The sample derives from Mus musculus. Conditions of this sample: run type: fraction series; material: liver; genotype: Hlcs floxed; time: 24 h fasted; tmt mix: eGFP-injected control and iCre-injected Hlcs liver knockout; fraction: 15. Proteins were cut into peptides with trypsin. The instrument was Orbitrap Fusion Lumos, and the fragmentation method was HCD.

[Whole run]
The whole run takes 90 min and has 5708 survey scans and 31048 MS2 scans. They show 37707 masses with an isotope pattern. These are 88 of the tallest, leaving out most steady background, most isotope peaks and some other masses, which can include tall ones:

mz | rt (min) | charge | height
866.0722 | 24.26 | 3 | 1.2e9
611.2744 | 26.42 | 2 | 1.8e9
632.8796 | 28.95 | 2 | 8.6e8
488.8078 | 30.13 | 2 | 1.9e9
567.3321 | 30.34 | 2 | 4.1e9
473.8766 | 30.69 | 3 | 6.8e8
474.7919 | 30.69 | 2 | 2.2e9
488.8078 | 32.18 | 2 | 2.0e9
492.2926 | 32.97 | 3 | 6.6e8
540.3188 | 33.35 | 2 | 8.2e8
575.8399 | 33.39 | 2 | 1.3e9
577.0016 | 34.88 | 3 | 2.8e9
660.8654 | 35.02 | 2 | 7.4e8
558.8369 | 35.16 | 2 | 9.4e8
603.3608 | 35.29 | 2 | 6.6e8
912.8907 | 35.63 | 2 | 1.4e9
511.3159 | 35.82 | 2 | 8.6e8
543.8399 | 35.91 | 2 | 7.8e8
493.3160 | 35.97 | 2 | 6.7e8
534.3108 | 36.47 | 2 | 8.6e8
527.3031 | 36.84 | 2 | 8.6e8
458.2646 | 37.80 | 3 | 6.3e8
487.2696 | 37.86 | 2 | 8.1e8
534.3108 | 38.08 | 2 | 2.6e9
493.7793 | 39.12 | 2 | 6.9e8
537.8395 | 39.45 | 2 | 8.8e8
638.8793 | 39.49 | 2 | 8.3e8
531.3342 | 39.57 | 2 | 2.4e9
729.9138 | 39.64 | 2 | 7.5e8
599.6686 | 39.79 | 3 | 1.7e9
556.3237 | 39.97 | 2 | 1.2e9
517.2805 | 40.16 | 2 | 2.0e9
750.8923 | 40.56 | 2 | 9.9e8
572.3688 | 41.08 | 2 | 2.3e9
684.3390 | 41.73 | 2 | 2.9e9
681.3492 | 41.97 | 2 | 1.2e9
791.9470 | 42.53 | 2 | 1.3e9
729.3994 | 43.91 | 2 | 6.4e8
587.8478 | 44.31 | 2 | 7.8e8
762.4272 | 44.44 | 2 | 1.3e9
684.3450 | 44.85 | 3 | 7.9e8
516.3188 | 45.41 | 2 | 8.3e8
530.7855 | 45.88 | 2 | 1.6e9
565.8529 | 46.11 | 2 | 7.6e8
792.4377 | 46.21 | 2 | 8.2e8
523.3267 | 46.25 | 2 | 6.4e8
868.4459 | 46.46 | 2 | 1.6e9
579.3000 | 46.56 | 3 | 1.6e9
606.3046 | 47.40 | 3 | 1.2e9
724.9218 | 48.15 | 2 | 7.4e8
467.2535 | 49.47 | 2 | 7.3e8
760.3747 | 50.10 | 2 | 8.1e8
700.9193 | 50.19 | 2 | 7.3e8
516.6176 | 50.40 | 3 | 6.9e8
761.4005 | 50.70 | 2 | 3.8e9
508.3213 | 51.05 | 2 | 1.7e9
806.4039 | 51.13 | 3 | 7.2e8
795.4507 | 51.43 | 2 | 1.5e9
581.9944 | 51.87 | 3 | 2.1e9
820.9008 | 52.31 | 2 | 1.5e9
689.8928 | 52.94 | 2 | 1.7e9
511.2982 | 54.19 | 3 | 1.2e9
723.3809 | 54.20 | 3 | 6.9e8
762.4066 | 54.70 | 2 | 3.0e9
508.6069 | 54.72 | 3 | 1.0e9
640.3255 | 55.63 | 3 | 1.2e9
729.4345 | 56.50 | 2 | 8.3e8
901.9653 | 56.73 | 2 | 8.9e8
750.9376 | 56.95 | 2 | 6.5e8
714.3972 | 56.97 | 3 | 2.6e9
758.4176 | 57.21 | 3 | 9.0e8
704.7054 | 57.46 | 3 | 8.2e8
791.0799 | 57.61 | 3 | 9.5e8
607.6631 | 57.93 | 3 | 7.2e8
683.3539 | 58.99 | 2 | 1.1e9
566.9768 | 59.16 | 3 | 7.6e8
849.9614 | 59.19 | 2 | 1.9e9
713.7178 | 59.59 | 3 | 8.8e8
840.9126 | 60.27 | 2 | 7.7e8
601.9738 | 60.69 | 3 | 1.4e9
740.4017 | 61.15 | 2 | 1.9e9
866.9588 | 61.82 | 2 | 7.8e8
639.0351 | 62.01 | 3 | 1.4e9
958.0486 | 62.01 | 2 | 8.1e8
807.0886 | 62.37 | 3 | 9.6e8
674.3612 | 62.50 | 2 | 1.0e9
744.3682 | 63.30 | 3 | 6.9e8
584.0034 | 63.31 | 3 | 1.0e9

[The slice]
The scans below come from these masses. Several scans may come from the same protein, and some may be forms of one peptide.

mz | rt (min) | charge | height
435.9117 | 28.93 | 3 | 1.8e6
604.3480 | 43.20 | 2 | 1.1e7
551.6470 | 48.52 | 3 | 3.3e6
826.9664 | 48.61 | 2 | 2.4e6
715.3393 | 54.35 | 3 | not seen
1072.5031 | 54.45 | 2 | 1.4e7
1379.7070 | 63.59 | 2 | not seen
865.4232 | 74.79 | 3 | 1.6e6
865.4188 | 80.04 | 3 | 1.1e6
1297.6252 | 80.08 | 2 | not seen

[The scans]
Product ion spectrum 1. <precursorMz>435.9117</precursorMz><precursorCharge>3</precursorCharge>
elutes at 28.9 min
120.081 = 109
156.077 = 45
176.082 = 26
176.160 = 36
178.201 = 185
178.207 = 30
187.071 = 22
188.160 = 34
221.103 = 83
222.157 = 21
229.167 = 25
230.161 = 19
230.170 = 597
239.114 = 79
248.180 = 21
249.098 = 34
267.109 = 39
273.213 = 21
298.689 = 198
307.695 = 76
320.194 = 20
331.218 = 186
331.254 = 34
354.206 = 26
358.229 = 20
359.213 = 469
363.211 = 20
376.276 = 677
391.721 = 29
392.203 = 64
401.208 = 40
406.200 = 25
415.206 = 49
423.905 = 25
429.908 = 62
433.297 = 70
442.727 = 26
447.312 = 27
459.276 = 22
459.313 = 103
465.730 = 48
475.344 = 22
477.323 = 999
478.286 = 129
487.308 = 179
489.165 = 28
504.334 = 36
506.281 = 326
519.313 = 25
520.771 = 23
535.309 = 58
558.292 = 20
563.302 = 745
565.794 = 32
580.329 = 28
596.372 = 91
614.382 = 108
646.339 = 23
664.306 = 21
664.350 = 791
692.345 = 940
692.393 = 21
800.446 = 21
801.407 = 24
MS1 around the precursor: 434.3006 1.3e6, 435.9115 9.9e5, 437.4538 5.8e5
Potential peptides:
1. [TMT6plex]-EFGEHTK[TMT6plex], very high
Labelled peaks:
  376.276 y1
  477.323 y2
  614.382 y3
  307.695 y3^2
  800.446 y5
  359.213 b1
  506.281 b2
  563.302 b3
  692.345 b4
  415.206 b5^2
  465.730 b6^2
  459.313 y2-18
  230.161 y2-18^2
  596.372 y3-18
  298.689 y3-18^2
  363.211 y4-18^2
  391.721 y5-18^2
  406.200 b5-18^2
  331.218 a1
  478.286 a2
  535.309 a3
  664.350 a4
  429.908 parent-18^3
  187.071 int GE
  221.103 int HT-18
  239.114 int HT
  249.098 int EH-18
  267.109 int EH
  120.081 F immonium
  230.170 tag ion

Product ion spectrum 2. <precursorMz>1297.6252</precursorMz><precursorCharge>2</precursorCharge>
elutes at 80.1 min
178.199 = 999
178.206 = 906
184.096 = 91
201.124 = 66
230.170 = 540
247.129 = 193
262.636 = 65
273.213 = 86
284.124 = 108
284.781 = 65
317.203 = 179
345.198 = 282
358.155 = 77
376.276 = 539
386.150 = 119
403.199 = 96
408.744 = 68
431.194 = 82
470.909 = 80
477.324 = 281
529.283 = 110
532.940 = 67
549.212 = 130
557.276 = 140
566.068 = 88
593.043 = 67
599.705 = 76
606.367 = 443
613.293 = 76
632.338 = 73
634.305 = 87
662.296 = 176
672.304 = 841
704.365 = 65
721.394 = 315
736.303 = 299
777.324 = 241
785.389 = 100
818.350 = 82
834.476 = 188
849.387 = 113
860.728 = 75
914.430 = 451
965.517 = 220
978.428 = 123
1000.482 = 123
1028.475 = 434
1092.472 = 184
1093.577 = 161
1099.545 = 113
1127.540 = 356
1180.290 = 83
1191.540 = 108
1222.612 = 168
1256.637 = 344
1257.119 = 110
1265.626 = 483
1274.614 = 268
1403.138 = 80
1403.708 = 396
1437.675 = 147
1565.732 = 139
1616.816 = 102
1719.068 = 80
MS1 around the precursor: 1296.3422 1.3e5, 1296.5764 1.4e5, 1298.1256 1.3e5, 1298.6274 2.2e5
Potential peptides:
1. [TMT6plex]-DM[Oxidation]EDLENVFYQMIDETK[TMT6plex], very high
Labelled peaks:
  376.276 y1
  477.324 y2
  606.367 y3
  721.394 y4
  834.476 y5
  965.517 y6
  1093.577 y7
  1256.637 y8
  1403.708 y9
  1616.816 y11
  345.198 b1
  736.303 b4
  849.387 b5
  978.428 b6
  1092.472 b7
  1191.540 b8
  704.365 y4-17
  557.276 b3-64
  672.304 b4-64
  785.389 b5-64
  914.430 b6-64
  1028.475 b7-64
  1127.540 b8-64
  1274.614 b9-64
  1437.675 b10-64
  1565.732 b11-64
  317.203 a1
  1265.626 parent-64^2
  230.170 tag ion

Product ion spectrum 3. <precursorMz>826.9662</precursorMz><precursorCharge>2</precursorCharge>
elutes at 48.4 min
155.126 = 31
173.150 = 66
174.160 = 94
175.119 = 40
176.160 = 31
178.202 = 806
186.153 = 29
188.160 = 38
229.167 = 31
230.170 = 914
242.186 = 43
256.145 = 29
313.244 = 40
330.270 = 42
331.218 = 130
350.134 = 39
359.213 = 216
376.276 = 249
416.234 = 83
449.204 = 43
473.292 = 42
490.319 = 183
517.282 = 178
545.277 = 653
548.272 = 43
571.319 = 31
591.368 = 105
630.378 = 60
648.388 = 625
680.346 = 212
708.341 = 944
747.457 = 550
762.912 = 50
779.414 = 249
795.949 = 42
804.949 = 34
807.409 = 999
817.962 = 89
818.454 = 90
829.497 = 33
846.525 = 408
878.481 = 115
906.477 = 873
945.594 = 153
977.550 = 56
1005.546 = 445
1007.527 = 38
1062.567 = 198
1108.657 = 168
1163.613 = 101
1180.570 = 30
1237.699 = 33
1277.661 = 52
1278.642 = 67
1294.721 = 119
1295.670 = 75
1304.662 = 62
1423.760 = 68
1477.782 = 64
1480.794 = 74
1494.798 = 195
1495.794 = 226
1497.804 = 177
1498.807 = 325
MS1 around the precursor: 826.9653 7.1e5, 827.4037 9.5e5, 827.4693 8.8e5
Potential peptides:
1. [TMT6plex]-EGEYVVVGTNK[TMT6plex], very high
Labelled peaks:
  376.276 y1
  490.319 y2
  591.368 y3
  648.388 y4
  747.457 y5
  846.525 y6
  945.594 y7
  1108.657 y8
  1237.699 y9
  1294.721 y10
  359.213 b1
  416.234 b2
  545.277 b3
  708.341 b4
  807.409 b5
  906.477 b6
  1005.546 b7
  1062.567 b8
  1163.613 b9
  1277.661 b10
  630.378 y4-18
  829.497 y6-17
  331.218 a1
  517.282 a3
  680.346 a4
  779.414 a5
  878.481 a6
  977.550 a7
  817.962 parent-18^2
  818.454 parent-17^2
  350.134 int GEY
  449.204 int GEYV
  230.170 tag ion

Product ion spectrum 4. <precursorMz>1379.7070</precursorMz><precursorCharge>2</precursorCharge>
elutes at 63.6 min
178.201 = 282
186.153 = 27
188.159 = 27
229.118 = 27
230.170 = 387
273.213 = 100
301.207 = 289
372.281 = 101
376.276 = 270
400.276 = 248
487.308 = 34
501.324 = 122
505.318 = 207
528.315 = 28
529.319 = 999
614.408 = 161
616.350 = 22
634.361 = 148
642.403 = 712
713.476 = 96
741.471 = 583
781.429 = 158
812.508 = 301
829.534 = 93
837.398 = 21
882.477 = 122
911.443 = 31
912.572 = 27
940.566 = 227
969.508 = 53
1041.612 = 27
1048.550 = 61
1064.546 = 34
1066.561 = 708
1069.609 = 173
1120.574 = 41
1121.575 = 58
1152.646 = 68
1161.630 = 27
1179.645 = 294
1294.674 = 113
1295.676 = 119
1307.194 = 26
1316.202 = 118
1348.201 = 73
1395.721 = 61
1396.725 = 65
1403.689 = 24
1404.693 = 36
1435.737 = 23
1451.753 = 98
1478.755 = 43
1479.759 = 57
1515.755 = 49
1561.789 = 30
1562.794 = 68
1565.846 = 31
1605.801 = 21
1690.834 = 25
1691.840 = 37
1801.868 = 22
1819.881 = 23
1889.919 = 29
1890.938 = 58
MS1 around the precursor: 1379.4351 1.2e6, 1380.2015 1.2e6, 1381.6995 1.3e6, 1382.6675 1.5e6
Potential peptides:
1. [TMT6plex]-AVEIVAQEM[Oxidation]M[Oxidation]TDLPSTFEEK[TMT6plex], very high
Labelled peaks:
  376.276 y1
  505.318 y2
  634.361 y3
  781.429 y4
  882.477 y5
  969.508 y6
  1066.561 y7
  1179.645 y8
  1294.674 y9
  1395.721 y10
  301.207 b1
  400.276 b2
  529.319 b3
  642.403 b4
  741.471 b5
  812.508 b6
  940.566 b7
  1069.609 b8
  487.308 y2-18
  616.350 y3-18
  1048.550 y7-18
  1161.630 y8-18
  1478.755 y11-64
  1152.646 b9-64
  1515.755 b12-64
  273.213 a1
  372.281 a2
  501.324 a3
  614.408 a4
  713.476 a5
  912.572 a7
  1041.612 a8
  229.118 int VE
  230.170 tag ion
  1295.676 y9 M+1
  1396.725 y10 M+1
  1479.759 y11-64 M+1

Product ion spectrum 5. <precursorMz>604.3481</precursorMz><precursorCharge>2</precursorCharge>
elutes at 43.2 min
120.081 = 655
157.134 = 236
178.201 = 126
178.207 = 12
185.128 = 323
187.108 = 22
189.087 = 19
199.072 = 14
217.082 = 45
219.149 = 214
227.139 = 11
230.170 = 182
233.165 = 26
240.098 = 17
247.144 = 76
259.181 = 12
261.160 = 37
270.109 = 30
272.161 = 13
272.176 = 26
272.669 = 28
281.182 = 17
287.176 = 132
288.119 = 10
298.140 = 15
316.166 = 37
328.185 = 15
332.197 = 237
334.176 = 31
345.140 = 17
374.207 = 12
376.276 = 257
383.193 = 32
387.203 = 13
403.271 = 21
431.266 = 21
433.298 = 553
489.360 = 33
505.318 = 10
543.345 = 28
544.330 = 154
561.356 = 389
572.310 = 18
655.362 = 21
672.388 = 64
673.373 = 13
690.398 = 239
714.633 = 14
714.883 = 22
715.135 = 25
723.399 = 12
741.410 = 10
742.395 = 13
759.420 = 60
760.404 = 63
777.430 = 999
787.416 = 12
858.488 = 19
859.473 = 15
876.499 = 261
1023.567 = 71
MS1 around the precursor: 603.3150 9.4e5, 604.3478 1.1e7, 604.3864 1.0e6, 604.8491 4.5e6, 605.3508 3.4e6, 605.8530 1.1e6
Potential peptides:
1. ALFVSEQGK[TMT6plex], very high
Labelled peaks:
  376.276 y1
  433.298 y2
  561.356 y3
  690.398 y4
  777.430 y5
  876.499 y6
  1023.567 y7
  185.128 b2
  332.197 b3
  431.266 b4
  543.345 y3-18
  544.330 y3-17
  672.388 y4-18
  673.373 y4-17
  759.420 y5-18
  760.404 y5-17
  858.488 y6-18
  859.473 y6-17
  157.134 a2
  403.271 a4
  187.108 int VS
  189.087 int SE-28
  199.072 int SE-18
  217.082 int SE
  219.149 int FV-28
  233.165 int LF-28
  247.144 int FV
  261.160 int LF
  316.166 int FVS-18
  334.176 int FVS
  345.140 int SEQ
  120.081 F immonium
  230.170 tag ion

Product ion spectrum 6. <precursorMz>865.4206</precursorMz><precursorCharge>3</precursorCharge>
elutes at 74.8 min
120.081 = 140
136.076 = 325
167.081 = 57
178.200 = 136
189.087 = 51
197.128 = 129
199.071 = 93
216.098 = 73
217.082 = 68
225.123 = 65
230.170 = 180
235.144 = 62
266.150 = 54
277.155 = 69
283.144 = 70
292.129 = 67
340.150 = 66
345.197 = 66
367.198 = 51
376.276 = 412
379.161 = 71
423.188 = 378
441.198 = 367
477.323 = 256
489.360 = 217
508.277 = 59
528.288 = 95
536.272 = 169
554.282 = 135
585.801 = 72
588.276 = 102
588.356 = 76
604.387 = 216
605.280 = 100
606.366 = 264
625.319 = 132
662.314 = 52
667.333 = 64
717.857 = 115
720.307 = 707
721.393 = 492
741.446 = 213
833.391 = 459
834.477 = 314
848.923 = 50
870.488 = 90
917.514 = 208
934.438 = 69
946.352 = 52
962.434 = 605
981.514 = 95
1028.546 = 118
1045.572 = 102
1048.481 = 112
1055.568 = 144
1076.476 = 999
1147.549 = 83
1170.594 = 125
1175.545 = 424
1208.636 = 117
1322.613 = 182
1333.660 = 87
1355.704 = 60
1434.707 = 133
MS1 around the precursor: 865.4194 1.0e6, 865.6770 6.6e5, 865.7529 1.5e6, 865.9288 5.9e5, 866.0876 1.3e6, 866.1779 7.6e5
The same neutral mass as scan 2, in a different charge state, but 5 min earlier. A modification may sit on another residue here, which would move the fragments between the two sites. Shared peaks include scan 2's b1, y1, y2, y3, y4 and y5.
Potential peptides:
1. [TMT6plex]-DMEDLENVFYQM[Oxidation]IDETK[TMT6plex], very high
Labelled peaks:
  376.276 y1
  477.323 y2
  606.366 y3
  721.393 y4
  834.477 y5
  981.514 y6
  345.197 b1
  605.280 b3
  720.307 b4
  833.391 b5
  962.434 b6
  1076.476 b7
  1175.545 b8
  1322.613 b9
  588.356 y3-18
  917.514 y6-64
  1045.572 y7-64
  1208.636 y8-64
  1355.704 y9-64
  934.438 a6
  1048.481 a7
  1147.549 a8
  292.129 int YQ
  120.081 F immonium
  136.076 Y immonium
  230.170 tag ion

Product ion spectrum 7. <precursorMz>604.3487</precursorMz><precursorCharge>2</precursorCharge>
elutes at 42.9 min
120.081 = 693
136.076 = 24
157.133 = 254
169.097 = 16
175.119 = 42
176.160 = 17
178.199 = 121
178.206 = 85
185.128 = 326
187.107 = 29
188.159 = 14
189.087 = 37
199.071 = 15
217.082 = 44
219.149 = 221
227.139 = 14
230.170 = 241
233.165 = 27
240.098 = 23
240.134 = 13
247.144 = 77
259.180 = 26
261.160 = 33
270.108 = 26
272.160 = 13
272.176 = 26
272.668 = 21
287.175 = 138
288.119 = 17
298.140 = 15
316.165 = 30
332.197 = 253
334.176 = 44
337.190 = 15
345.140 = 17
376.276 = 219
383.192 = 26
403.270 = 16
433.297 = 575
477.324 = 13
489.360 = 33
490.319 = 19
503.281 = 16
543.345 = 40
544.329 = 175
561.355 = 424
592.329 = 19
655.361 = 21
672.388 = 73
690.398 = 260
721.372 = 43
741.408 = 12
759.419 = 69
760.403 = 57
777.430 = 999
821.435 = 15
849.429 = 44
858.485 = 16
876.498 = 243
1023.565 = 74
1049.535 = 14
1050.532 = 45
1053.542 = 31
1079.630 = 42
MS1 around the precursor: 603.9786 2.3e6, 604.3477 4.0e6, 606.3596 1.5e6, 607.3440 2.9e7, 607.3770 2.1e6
The same precursor as scan 5 and at about the same time. Recurring here: scan 5's b3, y1, y2, y3, y4, y5, y6 and y7.
Potential peptides:
1. ALFVSEQGK[TMT6plex], very high
Labelled peaks:
  376.276 y1
  433.297 y2
  561.355 y3
  690.398 y4
  777.430 y5
  876.498 y6
  1023.565 y7
  185.128 b2
  332.197 b3
  543.345 y3-18
  544.329 y3-17
  672.388 y4-18
  337.190 y4-17^2
  759.419 y5-18
  760.403 y5-17
  858.485 y6-18
  503.281 y7-18^2
  157.133 a2
  169.097 int VS-18
  187.107 int VS
  189.087 int SE-28
  199.071 int SE-18
  217.082 int SE
  219.149 int FV-28
  233.165 int LF-28
  247.144 int FV
  261.160 int LF
  316.165 int FVS-18
  334.176 int FVS
  345.140 int SEQ
  120.081 F immonium
  230.170 tag ion

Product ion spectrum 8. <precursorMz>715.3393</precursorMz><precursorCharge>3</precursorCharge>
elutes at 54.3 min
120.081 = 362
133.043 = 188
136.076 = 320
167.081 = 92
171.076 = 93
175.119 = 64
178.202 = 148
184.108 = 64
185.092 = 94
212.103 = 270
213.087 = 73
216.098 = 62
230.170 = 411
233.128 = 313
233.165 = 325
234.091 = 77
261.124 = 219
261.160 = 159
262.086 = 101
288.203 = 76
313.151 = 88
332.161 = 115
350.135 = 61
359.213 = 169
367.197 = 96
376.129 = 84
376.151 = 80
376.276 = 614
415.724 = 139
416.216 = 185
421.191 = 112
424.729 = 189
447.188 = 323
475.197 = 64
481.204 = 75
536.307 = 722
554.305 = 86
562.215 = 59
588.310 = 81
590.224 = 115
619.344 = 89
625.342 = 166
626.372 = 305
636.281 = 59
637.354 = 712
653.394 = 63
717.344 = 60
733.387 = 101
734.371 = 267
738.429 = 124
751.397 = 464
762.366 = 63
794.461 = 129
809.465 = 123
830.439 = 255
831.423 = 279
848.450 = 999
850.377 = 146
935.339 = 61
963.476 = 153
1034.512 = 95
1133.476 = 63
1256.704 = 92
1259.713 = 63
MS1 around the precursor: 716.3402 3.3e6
Potential peptides:
1. FLC[Carbamidomethyl]TGGVDPYADPNTC[Carbamidomethyl]K[TMT6plex], very high
Labelled peaks:
  376.276 y1
  536.307 y2
  637.354 y3
  751.397 y4
  848.450 y5
  424.729 y5^2
  963.476 y6
  1034.512 y7
  261.160 b2
  421.191 b3
  636.281 b6
  850.377 b8
  619.344 y3-18
  733.387 y4-18
  734.371 y4-17
  367.197 y4-18^2
  830.439 y5-18
  831.423 y5-17
  415.724 y5-18^2
  416.216 y5-17^2
  717.344 b7-18
  233.165 a2
  184.108 int PN-28
  185.092 int DP-28
  212.103 int PN
  213.087 int DP
  216.098 int NT
  233.128 int PY-28
  234.091 int C[Carbamidomethyl]T-28
  261.124 int PY
  262.086 int C[Carbamidomethyl]T
  313.151 int PNT
  332.161 int PYA
  350.135 int YAD
  376.129 int NTC[Carbamidomethyl]
  376.151 int DPY
  447.188 int DPYA
  120.081 F immonium
  133.043 C(cam) immonium
  136.076 Y immonium
  230.170 tag ion

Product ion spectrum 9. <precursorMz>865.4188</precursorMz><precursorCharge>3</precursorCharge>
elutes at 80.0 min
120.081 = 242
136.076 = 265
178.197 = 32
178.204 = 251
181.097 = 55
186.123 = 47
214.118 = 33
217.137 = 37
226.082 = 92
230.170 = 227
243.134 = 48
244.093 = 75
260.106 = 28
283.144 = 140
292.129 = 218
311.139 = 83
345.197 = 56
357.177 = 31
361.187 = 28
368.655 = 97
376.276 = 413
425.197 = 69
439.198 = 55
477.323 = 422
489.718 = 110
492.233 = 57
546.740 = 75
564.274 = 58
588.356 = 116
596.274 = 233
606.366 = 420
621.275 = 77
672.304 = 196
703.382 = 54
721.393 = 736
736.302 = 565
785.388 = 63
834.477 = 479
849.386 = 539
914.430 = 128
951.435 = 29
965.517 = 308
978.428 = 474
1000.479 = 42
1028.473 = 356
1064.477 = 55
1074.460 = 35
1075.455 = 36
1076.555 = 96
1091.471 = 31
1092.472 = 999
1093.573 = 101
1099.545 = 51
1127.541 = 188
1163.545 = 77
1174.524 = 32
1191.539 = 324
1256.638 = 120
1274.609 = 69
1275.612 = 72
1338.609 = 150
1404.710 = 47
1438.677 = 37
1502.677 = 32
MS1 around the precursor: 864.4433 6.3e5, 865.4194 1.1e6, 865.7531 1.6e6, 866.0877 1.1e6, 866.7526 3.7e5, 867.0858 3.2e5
The same neutral mass as scan 2, in a different charge state and at about the same time. Recurring here: that scan's y1, y2, y3, y4, y5, y6, y7 and y8.
Potential peptides:
1. [TMT6plex]-DM[Oxidation]EDLENVFYQMIDETK[TMT6plex], very high
Labelled peaks:
  376.276 y1
  477.323 y2
  606.366 y3
  721.393 y4
  834.477 y5
  965.517 y6
  1093.573 y7
  1256.638 y8
  345.197 b1
  492.233 b2
  621.275 b3
  736.302 b4
  849.386 b5
  978.428 b6
  1092.472 b7
  1191.539 b8
  1338.609 b9
  588.356 y3-18
  703.382 y4-18
  1076.555 y7-17
  672.304 b4-64
  785.388 b5-64
  914.430 b6-64
  1028.473 b7-64
  1074.460 b7-18
  1075.455 b7-17
  1127.541 b8-64
  1174.524 b8-17
  1274.609 b9-64
  1064.477 a7
  1163.545 a8
  186.123 int NV-28
  214.118 int NV
  226.082 int EN-18
  243.134 int LE
  244.093 int EN
  260.106 int QM
  283.144 int FY-28
  292.129 int YQ
  311.139 int FY
  357.177 int LEN
  361.187 int NVF
  439.198 int FYQ
  120.081 F immonium
  136.076 Y immonium
  230.170 tag ion
  1275.612 b9-64 M+1

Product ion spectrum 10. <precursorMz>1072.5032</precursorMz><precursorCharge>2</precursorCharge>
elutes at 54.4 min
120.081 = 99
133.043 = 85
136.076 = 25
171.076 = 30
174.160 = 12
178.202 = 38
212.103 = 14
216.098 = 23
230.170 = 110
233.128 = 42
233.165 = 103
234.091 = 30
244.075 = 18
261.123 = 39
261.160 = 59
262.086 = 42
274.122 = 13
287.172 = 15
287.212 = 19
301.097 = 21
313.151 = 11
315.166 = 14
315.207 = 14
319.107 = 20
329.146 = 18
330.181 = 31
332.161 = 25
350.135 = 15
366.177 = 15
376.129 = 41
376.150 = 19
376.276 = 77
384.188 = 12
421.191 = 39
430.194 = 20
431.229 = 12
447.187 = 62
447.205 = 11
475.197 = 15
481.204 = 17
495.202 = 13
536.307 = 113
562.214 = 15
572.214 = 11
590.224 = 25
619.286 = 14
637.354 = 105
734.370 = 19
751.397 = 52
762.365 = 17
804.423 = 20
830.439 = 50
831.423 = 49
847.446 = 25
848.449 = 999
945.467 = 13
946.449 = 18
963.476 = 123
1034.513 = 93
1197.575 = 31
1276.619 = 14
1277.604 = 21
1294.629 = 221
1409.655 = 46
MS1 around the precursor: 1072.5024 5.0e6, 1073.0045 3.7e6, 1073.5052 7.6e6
The same neutral mass as scan 8, in a different charge state and at about the same time. Recurring here: scan 8's b3, y1, y2, y3, y4, y5, y6 and y7.
Potential peptides:
1. FLC[Carbamidomethyl]TGGVDPYADPNTC[Carbamidomethyl]K[TMT6plex], very high
Labelled peaks:
  376.276 y1
  536.307 y2
  637.354 y3
  751.397 y4
  848.449 y5
  963.476 y6
  1034.513 y7
  1197.575 y8
  1294.629 y9
  1409.655 y10
  261.160 b2
  421.191 b3
  734.370 y4-17
  830.439 y5-18
  831.423 y5-17
  945.467 y6-18
  946.449 y6-17
  1276.619 y9-18
  1277.604 y9-17
  233.165 a2
  212.103 int PN
  216.098 int NT
  233.128 int PY-28
  234.091 int C[Carbamidomethyl]T-28
  244.075 int C[Carbamidomethyl]T-18
  261.123 int PY
  262.086 int C[Carbamidomethyl]T
  274.122 int LC[Carbamidomethyl]
  301.097 int C[Carbamidomethyl]TG-18
  313.151 int PNT
  315.166 int TGGV
  319.107 int C[Carbamidomethyl]TG
  329.146 int GGVD
  332.161 int PYA
  350.135 int YAD
  376.129 int NTC[Carbamidomethyl]
  376.150 int DPY
  447.187 int DPYA
  120.081 F immonium
  133.043 C(cam) immonium
  136.076 Y immonium
  230.170 tag ion

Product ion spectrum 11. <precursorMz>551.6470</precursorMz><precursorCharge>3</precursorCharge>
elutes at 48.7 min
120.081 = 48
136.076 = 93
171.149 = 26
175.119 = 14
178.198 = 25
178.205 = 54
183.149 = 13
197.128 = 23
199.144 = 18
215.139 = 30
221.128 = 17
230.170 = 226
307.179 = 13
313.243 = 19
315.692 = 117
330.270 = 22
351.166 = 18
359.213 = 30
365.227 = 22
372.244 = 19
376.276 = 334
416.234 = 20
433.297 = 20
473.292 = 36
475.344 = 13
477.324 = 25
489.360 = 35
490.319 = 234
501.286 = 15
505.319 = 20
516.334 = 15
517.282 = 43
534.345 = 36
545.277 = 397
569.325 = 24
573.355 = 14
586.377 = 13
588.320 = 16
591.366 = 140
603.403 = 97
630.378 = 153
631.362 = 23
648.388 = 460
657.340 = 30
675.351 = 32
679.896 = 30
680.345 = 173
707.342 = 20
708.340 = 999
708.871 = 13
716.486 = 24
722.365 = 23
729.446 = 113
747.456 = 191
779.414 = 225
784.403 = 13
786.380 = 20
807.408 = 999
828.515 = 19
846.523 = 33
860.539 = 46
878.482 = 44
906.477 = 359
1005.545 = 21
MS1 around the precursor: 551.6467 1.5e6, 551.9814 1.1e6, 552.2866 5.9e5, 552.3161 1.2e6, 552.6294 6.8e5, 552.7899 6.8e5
The same neutral mass as scan 3, at another charge and at about the same time. The peaks in common include scan 3's b6, b7, y1, y2, y3, y4, y5 and y6.
Potential peptides:
1. [TMT6plex]-EGEYVVVGTNK[TMT6plex], very high
Labelled peaks:
  376.276 y1
  490.319 y2
  591.366 y3
  648.388 y4
  747.456 y5
  846.523 y6
  359.213 b1
  416.234 b2
  545.277 b3
  708.340 b4
  807.408 b5
  906.477 b6
  1005.545 b7
  573.355 y3-18
  630.378 y4-18
  631.362 y4-17
  315.692 y4-18^2
  729.446 y5-18
  365.227 y5-18^2
  828.515 y6-18
  517.282 a3
  680.345 a4
  779.414 a5
  878.482 a6
  171.149 int VV-28
  199.144 int VV
  136.076 Y immonium
  230.170 tag ion

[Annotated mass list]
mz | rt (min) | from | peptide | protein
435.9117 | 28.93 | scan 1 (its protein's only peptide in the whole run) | [TMT6plex]-EFGEHTK[TMT6plex] | Pla2g6 (rests on one peptide)
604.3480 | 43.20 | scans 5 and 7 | ALFVSEQGK[TMT6plex] | Cfb
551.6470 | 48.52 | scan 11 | [TMT6plex]-EGEYVVVGTNK[TMT6plex] | Kif13b
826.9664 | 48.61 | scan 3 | [TMT6plex]-EGEYVVVGTNK[TMT6plex] | Kif13b
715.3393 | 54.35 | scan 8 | FLC[Carbamidomethyl]TGGVDPYADPNTC[Carbamidomethyl]K[TMT6plex] | Cfb
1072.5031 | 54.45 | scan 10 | FLC[Carbamidomethyl]TGGVDPYADPNTC[Carbamidomethyl]K[TMT6plex] | Cfb
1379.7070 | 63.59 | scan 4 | [TMT6plex]-AVEIVAQEM[Oxidation]M[Oxidation]TDLPSTFEEK[TMT6plex] | Scp2
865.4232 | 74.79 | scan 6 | [TMT6plex]-DMEDLENVFYQM[Oxidation]IDETK[TMT6plex] | Cfb
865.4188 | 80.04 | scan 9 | [TMT6plex]-DM[Oxidation]EDLENVFYQMIDETK[TMT6plex] | Cfb
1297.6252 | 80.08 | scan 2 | [TMT6plex]-DM[Oxidation]EDLENVFYQMIDETK[TMT6plex] | Cfb

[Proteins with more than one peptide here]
- Scans 2, 5, 6, 7, 8, 9 and 10: 3 peptides of Complement factor B (Cfb, P04186). These scans cover residues 454-470, 627-635 and 677-693 of its 761 residues.